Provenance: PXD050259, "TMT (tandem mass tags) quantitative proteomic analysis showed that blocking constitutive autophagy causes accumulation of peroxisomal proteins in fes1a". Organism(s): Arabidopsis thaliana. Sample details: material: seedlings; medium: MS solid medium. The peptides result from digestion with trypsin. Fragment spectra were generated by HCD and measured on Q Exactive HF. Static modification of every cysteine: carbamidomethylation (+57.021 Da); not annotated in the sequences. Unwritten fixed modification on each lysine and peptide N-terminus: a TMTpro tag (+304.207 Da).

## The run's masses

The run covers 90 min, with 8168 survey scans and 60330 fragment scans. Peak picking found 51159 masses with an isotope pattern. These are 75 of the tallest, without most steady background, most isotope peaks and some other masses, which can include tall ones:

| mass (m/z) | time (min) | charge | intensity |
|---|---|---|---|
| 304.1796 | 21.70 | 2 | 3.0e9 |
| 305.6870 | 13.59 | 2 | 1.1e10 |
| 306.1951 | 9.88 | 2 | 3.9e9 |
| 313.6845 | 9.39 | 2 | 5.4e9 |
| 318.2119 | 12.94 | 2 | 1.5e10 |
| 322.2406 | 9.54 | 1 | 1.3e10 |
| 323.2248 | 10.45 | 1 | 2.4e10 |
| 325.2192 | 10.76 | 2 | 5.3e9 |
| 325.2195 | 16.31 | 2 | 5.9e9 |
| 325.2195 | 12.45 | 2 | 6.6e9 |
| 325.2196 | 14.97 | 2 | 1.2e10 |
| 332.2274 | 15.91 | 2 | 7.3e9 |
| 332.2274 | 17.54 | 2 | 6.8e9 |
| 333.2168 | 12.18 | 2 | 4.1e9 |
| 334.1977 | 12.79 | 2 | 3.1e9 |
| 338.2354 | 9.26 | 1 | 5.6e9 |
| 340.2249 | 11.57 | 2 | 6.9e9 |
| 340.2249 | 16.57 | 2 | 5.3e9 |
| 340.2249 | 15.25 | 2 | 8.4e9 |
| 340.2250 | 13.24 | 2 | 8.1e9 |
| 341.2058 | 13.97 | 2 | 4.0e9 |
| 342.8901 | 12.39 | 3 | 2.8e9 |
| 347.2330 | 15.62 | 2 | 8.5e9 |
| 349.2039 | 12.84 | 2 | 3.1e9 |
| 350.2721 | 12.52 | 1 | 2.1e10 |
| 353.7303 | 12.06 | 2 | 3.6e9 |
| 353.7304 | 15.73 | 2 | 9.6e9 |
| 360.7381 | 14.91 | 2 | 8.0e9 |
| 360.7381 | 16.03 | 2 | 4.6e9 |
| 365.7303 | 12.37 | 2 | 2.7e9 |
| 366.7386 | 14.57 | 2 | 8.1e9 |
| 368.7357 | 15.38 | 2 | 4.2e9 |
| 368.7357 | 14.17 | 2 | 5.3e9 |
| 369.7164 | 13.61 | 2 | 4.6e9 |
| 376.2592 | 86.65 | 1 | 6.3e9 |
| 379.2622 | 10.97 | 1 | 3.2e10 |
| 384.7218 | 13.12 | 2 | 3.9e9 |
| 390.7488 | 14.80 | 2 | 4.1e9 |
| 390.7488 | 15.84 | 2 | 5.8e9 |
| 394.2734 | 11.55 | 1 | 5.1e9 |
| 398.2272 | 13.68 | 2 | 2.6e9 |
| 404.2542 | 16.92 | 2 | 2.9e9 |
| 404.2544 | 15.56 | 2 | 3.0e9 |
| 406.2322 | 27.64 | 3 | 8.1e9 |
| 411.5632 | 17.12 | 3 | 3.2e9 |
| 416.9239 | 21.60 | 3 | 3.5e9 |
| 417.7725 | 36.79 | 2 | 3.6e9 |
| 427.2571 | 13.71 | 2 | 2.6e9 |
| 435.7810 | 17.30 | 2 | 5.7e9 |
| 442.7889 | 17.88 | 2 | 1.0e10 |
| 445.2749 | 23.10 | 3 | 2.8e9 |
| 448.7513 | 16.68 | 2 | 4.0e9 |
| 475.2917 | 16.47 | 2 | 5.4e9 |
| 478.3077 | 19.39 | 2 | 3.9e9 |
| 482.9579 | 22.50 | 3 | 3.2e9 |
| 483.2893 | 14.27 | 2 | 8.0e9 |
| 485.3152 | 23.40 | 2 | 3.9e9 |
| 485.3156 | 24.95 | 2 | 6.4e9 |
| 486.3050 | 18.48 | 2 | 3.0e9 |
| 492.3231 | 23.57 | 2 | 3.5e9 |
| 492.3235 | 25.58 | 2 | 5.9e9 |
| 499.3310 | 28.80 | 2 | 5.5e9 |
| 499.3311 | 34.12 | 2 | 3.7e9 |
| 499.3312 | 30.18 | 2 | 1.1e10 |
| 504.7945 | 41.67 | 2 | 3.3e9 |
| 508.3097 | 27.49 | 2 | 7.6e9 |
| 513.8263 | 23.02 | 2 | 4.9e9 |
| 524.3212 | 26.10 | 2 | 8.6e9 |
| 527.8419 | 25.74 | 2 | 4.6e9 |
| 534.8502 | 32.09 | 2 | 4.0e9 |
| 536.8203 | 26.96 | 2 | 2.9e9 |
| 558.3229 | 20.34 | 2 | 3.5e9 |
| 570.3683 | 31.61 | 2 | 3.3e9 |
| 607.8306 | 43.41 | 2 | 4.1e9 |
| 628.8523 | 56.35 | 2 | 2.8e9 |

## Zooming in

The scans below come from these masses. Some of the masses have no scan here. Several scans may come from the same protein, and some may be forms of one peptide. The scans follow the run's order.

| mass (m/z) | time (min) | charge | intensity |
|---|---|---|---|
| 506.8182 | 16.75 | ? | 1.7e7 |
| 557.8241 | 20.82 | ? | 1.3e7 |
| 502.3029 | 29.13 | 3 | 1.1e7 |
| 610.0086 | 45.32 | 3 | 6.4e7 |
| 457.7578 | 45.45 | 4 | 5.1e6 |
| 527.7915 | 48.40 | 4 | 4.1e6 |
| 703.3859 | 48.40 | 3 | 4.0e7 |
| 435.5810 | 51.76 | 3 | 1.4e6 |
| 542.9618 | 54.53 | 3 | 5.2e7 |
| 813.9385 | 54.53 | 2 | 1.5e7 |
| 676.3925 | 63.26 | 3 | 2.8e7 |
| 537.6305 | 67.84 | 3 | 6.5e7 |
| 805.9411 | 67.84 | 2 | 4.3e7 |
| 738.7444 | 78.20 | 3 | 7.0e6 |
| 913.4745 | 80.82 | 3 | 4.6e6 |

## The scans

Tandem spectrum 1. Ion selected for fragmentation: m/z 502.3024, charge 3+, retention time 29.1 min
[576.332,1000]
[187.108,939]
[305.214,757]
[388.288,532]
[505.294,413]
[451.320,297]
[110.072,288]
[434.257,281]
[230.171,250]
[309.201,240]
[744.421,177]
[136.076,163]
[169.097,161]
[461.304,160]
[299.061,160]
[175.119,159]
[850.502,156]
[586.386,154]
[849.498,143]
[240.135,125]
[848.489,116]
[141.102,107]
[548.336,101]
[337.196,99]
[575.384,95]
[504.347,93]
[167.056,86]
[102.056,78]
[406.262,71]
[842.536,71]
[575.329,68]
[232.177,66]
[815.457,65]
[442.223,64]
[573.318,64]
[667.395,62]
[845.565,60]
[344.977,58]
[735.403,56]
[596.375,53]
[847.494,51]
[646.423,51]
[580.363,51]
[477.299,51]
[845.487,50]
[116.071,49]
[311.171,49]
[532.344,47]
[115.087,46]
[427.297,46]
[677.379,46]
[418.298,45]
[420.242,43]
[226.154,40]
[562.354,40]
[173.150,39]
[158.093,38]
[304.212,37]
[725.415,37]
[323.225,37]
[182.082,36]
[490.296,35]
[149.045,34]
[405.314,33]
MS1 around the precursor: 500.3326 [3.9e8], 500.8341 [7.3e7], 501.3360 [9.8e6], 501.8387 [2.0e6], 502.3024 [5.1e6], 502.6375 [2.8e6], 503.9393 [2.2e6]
Fragment assignments: 187.108: y2, 434.257: b1, 505.294: b2, 576.332: b3, 744.421: b5, 815.457: b6, 169.097: y2-H2O, 406.262: a1, 477.299: a2, 548.336: a3, 240.135: internal AAP, 311.171: internal AAPA, 575.384: internal AAK, 646.423: internal AAAK, 102.056: imm E, 305.214: intact tag
Putative peptide: EAAPAAAKPA
Confidence: near certain
Source protein: 14-3-3-like protein GF14 chi (GRF1, P42643)

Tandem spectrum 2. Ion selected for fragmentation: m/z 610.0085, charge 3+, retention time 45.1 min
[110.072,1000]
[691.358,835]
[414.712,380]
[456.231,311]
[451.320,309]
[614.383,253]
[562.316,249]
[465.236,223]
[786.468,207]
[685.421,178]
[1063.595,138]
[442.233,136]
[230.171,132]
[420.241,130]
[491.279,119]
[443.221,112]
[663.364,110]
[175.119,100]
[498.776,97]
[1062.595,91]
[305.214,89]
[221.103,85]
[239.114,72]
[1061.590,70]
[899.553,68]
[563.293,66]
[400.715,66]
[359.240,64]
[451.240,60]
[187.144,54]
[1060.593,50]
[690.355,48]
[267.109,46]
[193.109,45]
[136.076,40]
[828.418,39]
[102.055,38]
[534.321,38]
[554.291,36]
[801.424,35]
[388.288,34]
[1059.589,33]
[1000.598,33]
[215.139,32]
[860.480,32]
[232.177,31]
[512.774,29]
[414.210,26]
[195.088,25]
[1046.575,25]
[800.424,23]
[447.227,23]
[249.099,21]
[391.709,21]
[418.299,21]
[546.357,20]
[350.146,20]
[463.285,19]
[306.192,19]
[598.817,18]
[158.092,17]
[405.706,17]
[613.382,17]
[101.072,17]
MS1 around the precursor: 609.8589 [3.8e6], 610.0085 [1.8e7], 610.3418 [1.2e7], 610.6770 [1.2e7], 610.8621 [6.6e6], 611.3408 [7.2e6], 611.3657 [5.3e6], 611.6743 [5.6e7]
Fragment assignments: 451.320: y1, 614.383: y2, 685.421: y3, 786.468: y4, 899.553: y5, 1000.598: y6, 420.241: b1, 491.279: b2, 562.316: b3, 691.358: b4, 828.418: b5, 414.712: b5 2+, 465.236: b6 2+, 405.706: b5-H2O 2+, 456.231: b6-H2O 2+, 512.774: b7-H2O 2+, 563.293: b8-H2O 2+, 598.817: b9-H2O 2+, 463.285: a2, 534.321: a3, 663.364: a4, 800.424: a5, 187.144: internal TL-CO, 215.139: internal TL, 221.103: internal HT-H2O, 239.114: internal HT, 249.099: internal EH-H2O, 267.109: internal EH, 102.055: imm E, 110.072: imm H, 136.076: imm Y, 305.214: intact tag
Putative peptide: DAAEHTLTAYK
Confidence: near certain
Source protein: 14-3-3-like protein GF14 chi (GRF1, P42643) (or a close relative)

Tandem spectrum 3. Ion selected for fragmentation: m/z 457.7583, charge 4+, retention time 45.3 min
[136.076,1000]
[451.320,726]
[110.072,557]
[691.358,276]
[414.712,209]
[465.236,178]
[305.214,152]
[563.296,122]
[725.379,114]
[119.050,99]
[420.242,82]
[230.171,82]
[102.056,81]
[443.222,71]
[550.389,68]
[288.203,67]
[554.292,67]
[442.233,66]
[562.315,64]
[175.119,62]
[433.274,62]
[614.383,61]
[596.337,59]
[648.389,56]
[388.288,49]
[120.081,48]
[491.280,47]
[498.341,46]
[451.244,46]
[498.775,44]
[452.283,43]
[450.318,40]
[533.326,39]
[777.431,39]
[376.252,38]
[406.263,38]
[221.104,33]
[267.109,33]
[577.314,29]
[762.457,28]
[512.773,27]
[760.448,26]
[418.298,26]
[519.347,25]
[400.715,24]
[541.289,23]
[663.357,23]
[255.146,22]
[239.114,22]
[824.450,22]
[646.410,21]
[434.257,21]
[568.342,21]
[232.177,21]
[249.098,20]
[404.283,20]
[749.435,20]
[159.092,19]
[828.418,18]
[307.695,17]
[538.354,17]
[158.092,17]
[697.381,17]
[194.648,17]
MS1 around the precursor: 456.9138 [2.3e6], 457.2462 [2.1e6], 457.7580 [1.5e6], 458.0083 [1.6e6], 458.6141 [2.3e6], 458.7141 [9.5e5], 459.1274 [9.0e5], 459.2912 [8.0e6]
The same neutral mass as scan 2, in a different charge state and at about the same time. The peaks in common include scan 2's b2, b3, b4, b5, b5 2+, b6 2+, y1 and y2.
Fragment assignments: 451.320: y1, 614.383: y2, 307.695: y2 2+, 420.242: b1, 491.280: b2, 562.315: b3, 691.358: b4, 828.418: b5, 414.712: b5 2+, 465.236: b6 2+, 512.773: b7-H2O 2+, 563.296: b8-H2O 2+, 221.104: internal HT-H2O, 239.114: internal HT, 249.098: internal EH-H2O, 267.109: internal EH, 102.056: imm E, 110.072: imm H, 136.076: imm Y, 305.214: intact tag
Putative peptide: DAAEHTLTAYK
Confidence: near certain
Source protein: 14-3-3-like protein GF14 chi (GRF1, P42643) (or a close relative)

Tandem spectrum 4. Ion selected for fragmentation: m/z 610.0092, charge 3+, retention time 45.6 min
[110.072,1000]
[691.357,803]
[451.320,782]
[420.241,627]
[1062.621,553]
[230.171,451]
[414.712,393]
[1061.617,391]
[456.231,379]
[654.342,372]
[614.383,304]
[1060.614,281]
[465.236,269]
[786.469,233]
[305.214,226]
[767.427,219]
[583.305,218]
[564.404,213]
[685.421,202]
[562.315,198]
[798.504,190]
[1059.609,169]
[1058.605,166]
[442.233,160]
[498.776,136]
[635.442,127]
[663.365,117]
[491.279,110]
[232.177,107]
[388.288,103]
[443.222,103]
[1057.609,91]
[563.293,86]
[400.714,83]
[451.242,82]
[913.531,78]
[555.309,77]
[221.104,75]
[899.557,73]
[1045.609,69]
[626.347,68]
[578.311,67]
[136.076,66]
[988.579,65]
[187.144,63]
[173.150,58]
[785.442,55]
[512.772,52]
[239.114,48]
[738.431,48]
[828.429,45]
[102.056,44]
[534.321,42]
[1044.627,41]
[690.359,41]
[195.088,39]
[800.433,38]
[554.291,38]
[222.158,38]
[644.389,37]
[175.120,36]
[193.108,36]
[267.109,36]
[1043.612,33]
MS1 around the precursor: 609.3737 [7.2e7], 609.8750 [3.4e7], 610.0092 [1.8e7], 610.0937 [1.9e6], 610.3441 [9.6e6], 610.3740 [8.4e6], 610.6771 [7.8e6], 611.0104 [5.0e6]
The same neutral mass as scan 3, in a different charge state and at about the same time. The peaks in common include scan 3's b1, b2, b3, b4, b5 2+, b6 2+, y1 and y2.
Fragment assignments: 451.320: y1, 614.383: y2, 685.421: y3, 786.469: y4, 899.557: y5, 420.241: b1, 491.279: b2, 562.315: b3, 691.357: b4, 414.712: b5 2+, 465.236: b6 2+, 456.231: b6-H2O 2+, 512.772: b7-H2O 2+, 563.293: b8-H2O 2+, 534.321: a3, 663.365: a4, 221.104: internal HT-H2O, 239.114: internal HT, 267.109: internal EH, 102.056: imm E, 110.072: imm H, 136.076: imm Y, 305.214: intact tag
Putative peptide: DAAEHTLTAYK
Confidence: near certain
Source protein: 14-3-3-like protein GF14 chi (GRF1, P42643) (or a close relative)

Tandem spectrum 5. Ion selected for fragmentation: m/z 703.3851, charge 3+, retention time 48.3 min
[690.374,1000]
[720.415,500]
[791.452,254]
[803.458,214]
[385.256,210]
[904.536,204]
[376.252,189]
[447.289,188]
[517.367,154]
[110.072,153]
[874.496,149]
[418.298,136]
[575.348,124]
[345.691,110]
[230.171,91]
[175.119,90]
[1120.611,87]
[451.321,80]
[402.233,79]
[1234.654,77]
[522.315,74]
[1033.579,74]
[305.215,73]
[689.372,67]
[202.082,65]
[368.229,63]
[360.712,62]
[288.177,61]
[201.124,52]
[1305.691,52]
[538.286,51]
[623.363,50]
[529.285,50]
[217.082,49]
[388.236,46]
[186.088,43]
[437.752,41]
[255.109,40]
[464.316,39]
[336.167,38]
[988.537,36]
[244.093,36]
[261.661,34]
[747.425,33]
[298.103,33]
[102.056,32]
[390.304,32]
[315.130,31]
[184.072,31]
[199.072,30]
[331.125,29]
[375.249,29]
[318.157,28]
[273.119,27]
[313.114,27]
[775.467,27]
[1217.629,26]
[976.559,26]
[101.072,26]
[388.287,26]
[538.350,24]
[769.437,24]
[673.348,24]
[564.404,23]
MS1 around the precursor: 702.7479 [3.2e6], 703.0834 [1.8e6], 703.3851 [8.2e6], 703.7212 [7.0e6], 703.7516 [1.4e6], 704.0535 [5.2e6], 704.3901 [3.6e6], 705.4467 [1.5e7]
Fragment assignments: 175.119: y1, 385.256: y3, 522.315: y4, 261.661: y4 2+, 623.363: y5, 720.415: y6, 360.712: y6 2+, 791.452: y7, 904.536: y8, 1033.579: y9, 1120.611: y10, 1234.654: y11, 1305.691: y12, 376.252: b1, 447.289: b2, 575.348: b3, 690.374: b4, 803.458: b5, 874.496: b6, 988.537: b7, 368.229: y3-NH3, 1217.629: y11-NH3, 673.348: b4-NH3, 775.467: a5, 184.072: internal NS-H2O, 186.088: internal AN, 199.072: internal SE-H2O, 202.082: internal NS, 217.082: internal SE, 244.093: internal QD, 255.109: internal ANS-H2O, 273.119: internal ANS, 313.114: internal NSE-H2O, 315.130: internal AQD, 318.157: internal PTH-H2O, 331.125: internal NSE, 336.167: internal PTH, 101.072: imm Q, 102.056: imm E, 110.072: imm H, 305.215: intact tag
Putative peptide: AAQDIANSELAPTHPIR
Confidence: near certain
Source protein: 14-3-3-like protein GF14 chi (GRF1, P42643)

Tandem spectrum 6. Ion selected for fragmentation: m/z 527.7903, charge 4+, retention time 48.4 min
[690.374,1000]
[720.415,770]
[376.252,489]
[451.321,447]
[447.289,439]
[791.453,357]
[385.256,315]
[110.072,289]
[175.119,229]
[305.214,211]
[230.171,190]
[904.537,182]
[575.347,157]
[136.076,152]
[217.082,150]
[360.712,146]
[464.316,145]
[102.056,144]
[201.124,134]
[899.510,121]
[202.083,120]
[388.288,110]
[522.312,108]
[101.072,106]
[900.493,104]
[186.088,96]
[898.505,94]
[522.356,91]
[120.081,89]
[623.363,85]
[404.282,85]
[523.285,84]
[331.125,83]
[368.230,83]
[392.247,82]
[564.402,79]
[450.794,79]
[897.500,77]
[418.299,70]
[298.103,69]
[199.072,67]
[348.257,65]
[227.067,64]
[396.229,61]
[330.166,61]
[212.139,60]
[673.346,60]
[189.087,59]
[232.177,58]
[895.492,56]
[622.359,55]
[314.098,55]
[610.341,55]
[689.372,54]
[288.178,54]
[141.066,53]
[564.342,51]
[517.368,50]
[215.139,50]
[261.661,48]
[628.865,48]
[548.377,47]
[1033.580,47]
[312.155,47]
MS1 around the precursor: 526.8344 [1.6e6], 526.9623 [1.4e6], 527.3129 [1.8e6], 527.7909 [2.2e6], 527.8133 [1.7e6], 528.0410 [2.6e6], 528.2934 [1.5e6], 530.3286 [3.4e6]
Same neutral mass as scan 5, in a different charge state and at about the same time. The peaks in common include scan 5's y4, y4 2+, y5, y6, y6 2+, y7, y8 and y9.
Fragment assignments: 175.119: y1, 385.256: y3, 522.312: y4, 261.661: y4 2+, 623.363: y5, 720.415: y6, 360.712: y6 2+, 791.453: y7, 396.229: y7 2+, 904.537: y8, 1033.580: y9, 376.252: b1, 447.289: b2, 575.347: b3, 690.374: b4, 368.230: y3-NH3, 673.346: b4-NH3, 348.257: a1, 523.285: precursor-H2O 4+, 186.088: internal AN, 189.087: internal SE-CO, 199.072: internal SE-H2O, 202.083: internal NS, 217.082: internal SE, 312.155: internal SEL-H2O, 330.166: internal SEL, 331.125: internal NSE, 101.072: imm Q, 102.056: imm E, 110.072: imm H, 305.214: intact tag
Putative peptide: AAQDIANSELAPTHPIR
Confidence: near certain
Source protein: 14-3-3-like protein GF14 chi (GRF1, P42643)

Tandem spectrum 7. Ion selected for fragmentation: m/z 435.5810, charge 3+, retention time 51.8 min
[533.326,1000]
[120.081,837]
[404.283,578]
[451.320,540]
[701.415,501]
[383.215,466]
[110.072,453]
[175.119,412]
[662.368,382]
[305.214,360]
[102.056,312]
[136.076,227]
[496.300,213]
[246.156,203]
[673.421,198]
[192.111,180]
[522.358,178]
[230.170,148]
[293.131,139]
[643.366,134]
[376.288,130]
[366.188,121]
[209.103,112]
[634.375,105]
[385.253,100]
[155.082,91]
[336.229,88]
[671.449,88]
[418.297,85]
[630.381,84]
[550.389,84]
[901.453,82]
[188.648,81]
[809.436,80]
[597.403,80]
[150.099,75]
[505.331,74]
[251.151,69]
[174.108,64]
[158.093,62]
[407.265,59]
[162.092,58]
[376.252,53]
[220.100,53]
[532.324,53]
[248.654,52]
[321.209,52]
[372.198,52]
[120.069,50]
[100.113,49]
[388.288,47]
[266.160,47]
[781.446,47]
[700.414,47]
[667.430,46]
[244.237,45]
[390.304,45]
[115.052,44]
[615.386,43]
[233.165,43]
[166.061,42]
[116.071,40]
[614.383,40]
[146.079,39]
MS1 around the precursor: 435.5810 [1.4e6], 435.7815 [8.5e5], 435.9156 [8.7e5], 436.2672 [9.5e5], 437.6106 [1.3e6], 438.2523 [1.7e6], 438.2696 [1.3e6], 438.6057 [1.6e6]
Fragment assignments: 175.119: y1, 246.156: y2, 383.215: y3, 192.111: y3 2+, 496.300: y4, 248.654: y4 2+, 643.366: y5, 901.453: y7, 404.283: b1, 533.326: b2, 662.368: b3, 809.436: b4, 158.093: y1-NH3, 366.188: y3-NH3, 376.288: a1, 505.331: a2, 634.375: a3, 781.446: a4, 209.103: internal HA, 251.151: internal IH, 102.056: imm E, 110.072: imm H, 120.081: imm F, 305.214: intact tag
Putative peptide: VEEFIHAR
Confidence: near certain
Source protein: Probable choline kinase 3 (At4g09760, Q9SZ92)

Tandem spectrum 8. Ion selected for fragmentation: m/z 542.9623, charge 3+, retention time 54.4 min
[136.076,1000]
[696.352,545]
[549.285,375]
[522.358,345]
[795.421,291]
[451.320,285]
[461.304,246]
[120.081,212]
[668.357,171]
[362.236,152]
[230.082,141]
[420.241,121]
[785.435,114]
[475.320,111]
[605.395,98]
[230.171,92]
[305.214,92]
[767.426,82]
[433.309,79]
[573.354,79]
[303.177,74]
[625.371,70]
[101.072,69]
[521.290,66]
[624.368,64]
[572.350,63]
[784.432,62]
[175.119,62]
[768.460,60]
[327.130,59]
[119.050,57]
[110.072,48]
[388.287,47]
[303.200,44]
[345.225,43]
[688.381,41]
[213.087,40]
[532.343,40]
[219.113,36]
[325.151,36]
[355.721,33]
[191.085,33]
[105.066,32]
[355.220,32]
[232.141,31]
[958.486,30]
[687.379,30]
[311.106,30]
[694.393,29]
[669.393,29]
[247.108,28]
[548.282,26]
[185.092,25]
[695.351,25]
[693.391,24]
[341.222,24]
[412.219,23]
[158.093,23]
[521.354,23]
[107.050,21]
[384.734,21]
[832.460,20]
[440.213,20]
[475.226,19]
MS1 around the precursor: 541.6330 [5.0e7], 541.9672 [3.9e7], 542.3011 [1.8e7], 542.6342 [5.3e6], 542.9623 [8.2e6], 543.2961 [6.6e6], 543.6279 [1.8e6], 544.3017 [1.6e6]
Fragment assignments: 451.320: y1, 522.358: y2, 669.393: y3, 832.460: y4, 420.241: b1, 549.285: b2, 696.352: b3, 795.421: b4, 958.486: b5, 433.309: y1-H2O, 605.395: y3-CH4SO, 768.460: y4-CH4SO, 521.290: a2, 668.357: a3, 767.426: a4, 311.106: internal YM(ox), 120.081: imm F, 136.076: imm Y, 305.214: intact tag
Putative peptide: DEFVYM(ox)AK
Confidence: near certain
Source protein: 14-3-3-like protein GF14 chi (GRF1, P42643)
Probably mixed in: GVYSQPDNILGR [z=3] - 175.119: y1, 232.141: y2, 345.225: y3, 461.304: b2, 572.350: y5, 624.368: b3, 687.379: y6, 784.432: y7

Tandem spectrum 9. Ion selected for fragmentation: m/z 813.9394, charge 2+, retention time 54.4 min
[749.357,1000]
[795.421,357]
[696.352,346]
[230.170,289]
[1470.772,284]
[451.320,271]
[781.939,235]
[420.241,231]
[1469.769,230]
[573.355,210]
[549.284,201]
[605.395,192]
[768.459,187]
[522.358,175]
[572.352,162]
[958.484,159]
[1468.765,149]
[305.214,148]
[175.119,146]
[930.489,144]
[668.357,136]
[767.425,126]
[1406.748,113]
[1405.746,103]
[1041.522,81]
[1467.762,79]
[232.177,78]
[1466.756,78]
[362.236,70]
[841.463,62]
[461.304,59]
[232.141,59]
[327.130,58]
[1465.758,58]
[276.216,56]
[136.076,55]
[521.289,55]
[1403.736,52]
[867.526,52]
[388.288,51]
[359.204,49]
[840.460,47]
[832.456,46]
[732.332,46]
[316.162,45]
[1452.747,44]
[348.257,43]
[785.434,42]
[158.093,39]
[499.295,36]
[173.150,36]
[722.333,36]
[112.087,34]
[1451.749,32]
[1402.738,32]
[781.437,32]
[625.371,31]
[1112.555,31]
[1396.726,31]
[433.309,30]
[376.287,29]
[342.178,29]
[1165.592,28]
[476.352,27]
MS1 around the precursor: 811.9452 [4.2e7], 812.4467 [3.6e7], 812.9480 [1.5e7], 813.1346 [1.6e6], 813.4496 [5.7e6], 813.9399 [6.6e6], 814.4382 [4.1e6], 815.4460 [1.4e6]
The same neutral mass as scan 8, in a different charge state and at about the same time. Recurring here: scan 8's b1, b2, b3, b4, b5, y1, y2 and y4.
Fragment assignments: 451.320: y1, 522.358: y2, 832.456: y4, 420.241: b1, 549.284: b2, 696.352: b3, 795.421: b4, 958.484: b5, 433.309: y1-H2O, 605.395: y3-CH4SO, 768.459: y4-CH4SO, 867.526: y5-CH4SO, 1041.522: b6-CH4SO, 1112.555: b7-CH4SO, 521.289: a2, 668.357: a3, 767.425: a4, 930.489: a5, 781.939: precursor-CH4SO 2+, 136.076: imm Y, 305.214: intact tag
Putative peptide: DEFVYM(ox)AK
Confidence: near certain
Source protein: 14-3-3-like protein GF14 chi (GRF1, P42643)

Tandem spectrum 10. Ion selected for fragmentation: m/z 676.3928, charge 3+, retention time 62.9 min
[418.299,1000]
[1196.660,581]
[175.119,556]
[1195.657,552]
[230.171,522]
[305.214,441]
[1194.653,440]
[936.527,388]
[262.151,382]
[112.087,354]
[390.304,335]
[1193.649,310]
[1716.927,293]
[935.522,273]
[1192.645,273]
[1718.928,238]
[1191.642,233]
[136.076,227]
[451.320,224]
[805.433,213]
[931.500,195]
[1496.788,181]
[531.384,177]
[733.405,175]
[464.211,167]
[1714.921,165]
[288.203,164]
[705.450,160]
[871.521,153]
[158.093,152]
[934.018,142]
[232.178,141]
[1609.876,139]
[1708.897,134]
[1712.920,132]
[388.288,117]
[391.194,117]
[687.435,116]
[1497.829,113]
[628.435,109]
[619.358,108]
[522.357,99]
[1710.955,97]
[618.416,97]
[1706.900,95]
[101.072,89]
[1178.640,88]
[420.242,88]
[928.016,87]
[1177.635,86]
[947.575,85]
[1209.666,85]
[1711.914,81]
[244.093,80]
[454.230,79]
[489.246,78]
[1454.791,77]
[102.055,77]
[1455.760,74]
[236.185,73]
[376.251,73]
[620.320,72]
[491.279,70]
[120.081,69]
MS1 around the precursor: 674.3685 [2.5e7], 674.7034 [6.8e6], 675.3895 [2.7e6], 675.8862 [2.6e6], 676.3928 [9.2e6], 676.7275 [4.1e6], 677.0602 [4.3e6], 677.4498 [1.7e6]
Fragment assignments: 175.119: y1, 262.151: y2, 391.194: y3, 1496.788: y10, 1609.876: y11, 805.433: y11 2+, 418.299: b1, 531.384: b2, 618.416: b3, 705.450: b4, 947.575: b6, 158.093: y1-NH3, 935.522: y5-NH3, 687.435: b4-H2O, 390.304: a1, 101.072: imm Q, 102.055: imm E, 112.087: imm R-NH3, 305.214: intact tag
Putative peptide: IISSIEQKEESR
Confidence: near certain
Source protein: 14-3-3-like protein GF14 chi (GRF1, P42643) (or a close relative)

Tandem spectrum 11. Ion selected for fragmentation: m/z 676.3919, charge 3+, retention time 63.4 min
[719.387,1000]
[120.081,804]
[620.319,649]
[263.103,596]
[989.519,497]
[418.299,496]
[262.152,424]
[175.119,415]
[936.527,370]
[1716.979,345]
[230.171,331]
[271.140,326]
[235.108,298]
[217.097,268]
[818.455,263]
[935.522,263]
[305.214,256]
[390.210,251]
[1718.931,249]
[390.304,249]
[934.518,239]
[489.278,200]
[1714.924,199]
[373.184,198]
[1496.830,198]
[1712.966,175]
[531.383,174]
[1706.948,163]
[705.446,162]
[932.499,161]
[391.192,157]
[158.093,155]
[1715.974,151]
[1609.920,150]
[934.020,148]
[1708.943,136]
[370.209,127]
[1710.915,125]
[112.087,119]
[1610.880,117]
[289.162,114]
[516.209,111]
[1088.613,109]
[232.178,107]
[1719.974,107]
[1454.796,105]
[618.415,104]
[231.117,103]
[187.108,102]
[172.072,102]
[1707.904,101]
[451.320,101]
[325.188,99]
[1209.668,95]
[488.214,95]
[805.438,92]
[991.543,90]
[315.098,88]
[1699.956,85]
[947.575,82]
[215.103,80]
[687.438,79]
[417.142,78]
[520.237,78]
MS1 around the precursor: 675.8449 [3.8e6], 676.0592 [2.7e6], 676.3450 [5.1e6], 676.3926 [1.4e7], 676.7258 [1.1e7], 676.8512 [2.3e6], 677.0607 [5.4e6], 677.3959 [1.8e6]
Same precursor as scan 10. The peaks in common include that scan's b2, b3, b4, b6, y1, y2, y3 and y11 2+.
Fragment assignments: 175.119: y1, 262.152: y2, 391.192: y3, 520.237: y4, 805.438: y11 2+, 418.299: b1, 531.383: b2, 618.415: b3, 705.446: b4, 947.575: b6, 158.093: y1-NH3, 373.184: y3-H2O, 687.438: b4-H2O, 390.304: a1, 112.087: imm R-NH3, 305.214: intact tag
Putative peptide: IISSIEQKEESR
Confidence: near certain
Source protein: 14-3-3-like protein GF14 chi (GRF1, P42643) (or a close relative)

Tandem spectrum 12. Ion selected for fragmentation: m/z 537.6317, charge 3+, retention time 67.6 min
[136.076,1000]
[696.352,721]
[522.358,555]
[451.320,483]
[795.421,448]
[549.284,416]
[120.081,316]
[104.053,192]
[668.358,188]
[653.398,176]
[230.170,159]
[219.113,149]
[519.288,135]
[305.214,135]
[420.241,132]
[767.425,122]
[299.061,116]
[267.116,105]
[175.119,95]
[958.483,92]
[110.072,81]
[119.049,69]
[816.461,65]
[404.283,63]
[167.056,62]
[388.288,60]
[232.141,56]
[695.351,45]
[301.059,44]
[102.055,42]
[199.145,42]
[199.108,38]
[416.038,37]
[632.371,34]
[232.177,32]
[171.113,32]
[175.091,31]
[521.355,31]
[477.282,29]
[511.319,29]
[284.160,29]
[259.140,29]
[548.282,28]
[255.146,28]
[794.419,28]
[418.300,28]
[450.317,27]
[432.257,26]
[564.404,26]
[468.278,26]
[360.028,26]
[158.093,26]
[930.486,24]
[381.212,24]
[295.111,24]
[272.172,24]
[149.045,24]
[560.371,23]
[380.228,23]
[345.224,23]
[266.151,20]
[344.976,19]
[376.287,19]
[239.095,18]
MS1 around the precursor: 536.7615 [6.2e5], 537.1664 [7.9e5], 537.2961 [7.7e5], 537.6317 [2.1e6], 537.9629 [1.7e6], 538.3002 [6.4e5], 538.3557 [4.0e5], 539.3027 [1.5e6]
Relative to scan 9, this peptide measures about 15.99 Da lighter. The peaks in common include that scan's b1, b2, b3, b4, b5, y1 and y2. Shifted by that mass: scan 9's y4 to 816.461.
Fragment assignments: 451.320: y1, 522.358: y2, 653.398: y3, 816.461: y4, 420.241: b1, 549.284: b2, 696.352: b3, 795.421: b4, 958.483: b5, 668.358: a3, 767.425: a4, 930.486: a5, 267.116: internal YM-CO, 295.111: internal YM, 102.055: imm E, 104.053: imm M, 120.081: imm F, 136.076: imm Y, 305.214: intact tag
Putative peptide: DEFVYMAK
Confidence: near certain
Source protein: 14-3-3-like protein GF14 chi (GRF1, P42643)

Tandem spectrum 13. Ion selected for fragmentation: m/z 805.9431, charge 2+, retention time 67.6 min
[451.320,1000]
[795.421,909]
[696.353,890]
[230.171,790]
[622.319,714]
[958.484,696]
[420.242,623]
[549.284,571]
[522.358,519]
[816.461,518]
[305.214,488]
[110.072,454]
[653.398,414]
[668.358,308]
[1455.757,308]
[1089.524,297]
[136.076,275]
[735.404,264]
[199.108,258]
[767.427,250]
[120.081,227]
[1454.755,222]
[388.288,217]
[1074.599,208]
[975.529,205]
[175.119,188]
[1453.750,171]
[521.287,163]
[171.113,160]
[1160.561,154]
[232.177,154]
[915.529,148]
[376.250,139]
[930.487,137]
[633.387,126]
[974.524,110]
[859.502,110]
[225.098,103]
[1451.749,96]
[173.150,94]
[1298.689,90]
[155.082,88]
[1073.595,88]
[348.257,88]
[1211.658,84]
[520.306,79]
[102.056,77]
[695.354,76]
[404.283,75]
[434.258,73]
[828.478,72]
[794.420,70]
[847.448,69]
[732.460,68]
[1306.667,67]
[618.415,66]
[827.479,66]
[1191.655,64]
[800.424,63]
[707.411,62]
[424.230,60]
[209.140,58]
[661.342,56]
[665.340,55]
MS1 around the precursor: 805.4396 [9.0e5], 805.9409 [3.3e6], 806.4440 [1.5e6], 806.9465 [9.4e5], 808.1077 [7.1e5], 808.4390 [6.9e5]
The same neutral mass as scan 12, in a different charge state and at about the same time. The peaks in common include that scan's b2, b3, b4, b5, y1, y2, y3 and y4.
Fragment assignments: 451.320: y1, 522.358: y2, 653.398: y3, 816.461: y4, 915.529: y5, 420.242: b1, 549.284: b2, 696.353: b3, 795.421: b4, 958.484: b5, 1089.524: b6, 1160.561: b7, 521.287: a2, 668.358: a3, 767.427: a4, 930.487: a5, 102.056: imm E, 120.081: imm F, 136.076: imm Y, 305.214: intact tag
Putative peptide: DEFVYMAK
Confidence: near certain
Source protein: 14-3-3-like protein GF14 chi (GRF1, P42643)

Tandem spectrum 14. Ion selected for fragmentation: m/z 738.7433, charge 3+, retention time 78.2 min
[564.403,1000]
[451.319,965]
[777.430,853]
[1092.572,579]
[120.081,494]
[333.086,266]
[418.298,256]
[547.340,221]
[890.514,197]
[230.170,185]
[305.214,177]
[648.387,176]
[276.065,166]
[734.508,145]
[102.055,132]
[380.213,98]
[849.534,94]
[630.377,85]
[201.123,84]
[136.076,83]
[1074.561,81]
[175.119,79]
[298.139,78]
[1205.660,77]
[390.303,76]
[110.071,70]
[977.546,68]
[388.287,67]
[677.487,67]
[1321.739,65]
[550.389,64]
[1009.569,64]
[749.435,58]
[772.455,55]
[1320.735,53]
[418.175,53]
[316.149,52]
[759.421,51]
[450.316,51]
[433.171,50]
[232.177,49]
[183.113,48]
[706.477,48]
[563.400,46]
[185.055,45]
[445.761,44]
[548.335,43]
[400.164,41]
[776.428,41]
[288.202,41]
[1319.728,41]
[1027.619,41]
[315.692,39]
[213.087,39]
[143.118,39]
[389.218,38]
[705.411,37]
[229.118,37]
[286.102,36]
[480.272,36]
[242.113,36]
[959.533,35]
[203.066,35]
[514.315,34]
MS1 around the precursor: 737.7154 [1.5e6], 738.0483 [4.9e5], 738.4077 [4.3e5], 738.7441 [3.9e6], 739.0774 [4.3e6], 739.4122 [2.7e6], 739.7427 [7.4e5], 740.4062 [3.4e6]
Fragment assignments: 451.319: y1, 564.403: y2, 677.487: y3, 734.508: y4, 849.534: y5, 1009.569: y6, 418.298: b1, 547.340: b2, 648.387: b3, 777.430: b4, 890.514: b5, 977.546: b6, 1092.572: b7, 1205.660: b8, 630.377: b3-H2O, 759.421: b4-H2O, 959.533: b6-H2O, 1074.561: b7-H2O, 390.303: a1, 749.435: a4, 183.113: internal LS-H2O, 185.055: internal SD-H2O, 201.123: internal LS, 203.066: internal SD, 229.118: internal DI, 276.065: internal CD, 298.139: internal LSD-H2O, 316.149: internal LSD, 333.086: internal CDG, 102.055: imm E, 305.214: intact tag
Putative peptide: IETELSDICDGILK
Confidence: near certain
Source protein: 14-3-3-like protein GF14 chi (GRF1, P42643)

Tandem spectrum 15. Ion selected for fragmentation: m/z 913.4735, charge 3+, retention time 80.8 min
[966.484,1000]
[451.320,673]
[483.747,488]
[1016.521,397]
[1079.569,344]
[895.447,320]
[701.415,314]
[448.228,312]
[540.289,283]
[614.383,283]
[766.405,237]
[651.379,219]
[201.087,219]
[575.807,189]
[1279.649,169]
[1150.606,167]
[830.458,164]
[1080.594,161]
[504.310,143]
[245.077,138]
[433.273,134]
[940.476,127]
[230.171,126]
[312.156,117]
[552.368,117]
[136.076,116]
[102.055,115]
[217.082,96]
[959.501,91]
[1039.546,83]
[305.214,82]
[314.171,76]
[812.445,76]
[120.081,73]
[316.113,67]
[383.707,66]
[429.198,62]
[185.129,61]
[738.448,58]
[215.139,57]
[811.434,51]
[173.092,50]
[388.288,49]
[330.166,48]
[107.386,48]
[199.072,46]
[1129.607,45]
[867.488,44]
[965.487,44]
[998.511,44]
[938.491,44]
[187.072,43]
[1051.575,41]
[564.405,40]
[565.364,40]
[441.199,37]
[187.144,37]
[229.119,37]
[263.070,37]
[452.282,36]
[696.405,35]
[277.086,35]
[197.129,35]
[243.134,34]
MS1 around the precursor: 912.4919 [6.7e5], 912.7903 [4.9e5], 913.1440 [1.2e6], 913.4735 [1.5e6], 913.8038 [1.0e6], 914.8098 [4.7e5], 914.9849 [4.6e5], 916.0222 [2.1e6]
Fragment assignments: 451.320: y1, 614.383: y2, 701.415: y3, 830.458: y4, 959.501: y5, 1016.521: y6, 1129.607: y7, 433.273: b1, 504.310: b2, 651.379: b3, 766.405: b4, 895.447: b5, 966.484: b6, 1079.569: b7, 1150.606: b8, 1279.649: b9, 812.445: y4-H2O, 998.511: y6-H2O, 938.491: a6, 1051.575: a7, 173.092: internal EA-CO, 185.129: internal AI, 187.072: internal GE, 187.144: internal TL-CO, 197.129: internal TL-H2O, 199.072: internal DT-H2O, 201.087: internal EA, 215.139: internal TL, 217.082: internal DT, 229.119: internal LD, 243.134: internal EL, 245.077: internal DE, 312.156: internal LDT-H2O, 314.171: internal EAI, 316.113: internal DEA, 330.166: internal LDT, 429.198: internal DEAI, 102.055: imm E, 120.081: imm F, 136.076: imm Y, 305.214: intact tag
Putative peptide: QAFDEAIAELDTLGEESYK picked at isotope +1
Confidence: near certain
Source protein: 14-3-3-like protein GF14 chi (GRF1, P42643) (or a close relative)

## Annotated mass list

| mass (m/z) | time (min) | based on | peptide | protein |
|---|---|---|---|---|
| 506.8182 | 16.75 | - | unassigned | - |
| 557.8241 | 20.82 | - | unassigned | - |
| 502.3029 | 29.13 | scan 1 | EAAPAAAKPA | GRF1 |
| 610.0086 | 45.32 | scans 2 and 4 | DAAEHTLTAYK | GRF1 (or a close relative) |
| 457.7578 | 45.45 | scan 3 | DAAEHTLTAYK | GRF1 (or a close relative) |
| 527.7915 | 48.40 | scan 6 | AAQDIANSELAPTHPIR | GRF1 |
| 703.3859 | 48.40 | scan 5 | AAQDIANSELAPTHPIR | GRF1 |
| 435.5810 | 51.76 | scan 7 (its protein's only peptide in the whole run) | VEEFIHAR | At4g09760 (rests on one peptide) |
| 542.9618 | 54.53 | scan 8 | DEFVYM(ox)AK | GRF1 |
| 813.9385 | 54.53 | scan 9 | DEFVYM(ox)AK | GRF1 |
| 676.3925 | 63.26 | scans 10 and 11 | IISSIEQKEESR | GRF1 (or a close relative) |
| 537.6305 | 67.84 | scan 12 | DEFVYMAK | GRF1 |
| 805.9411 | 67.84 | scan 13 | DEFVYMAK | GRF1 |
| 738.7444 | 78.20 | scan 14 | IETELSDICDGILK | GRF1 |
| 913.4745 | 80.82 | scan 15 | QAFDEAIAELDTLGEESYK picked at isotope +1 | GRF1 (or a close relative) |

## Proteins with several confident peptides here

- Scans 1, 2, 3, 4, 5, 6, 8, 9, 10, 11, 12, 13, 14 and 15: 7 peptides of 14-3-3-like protein GF14 chi (GRF1, P42643). These scans cover residues 11-18, 70-81, 97-110, 151-178, 205-223 and 253-262 of its 267 residues. 3 of the peptides could also come from a close relative.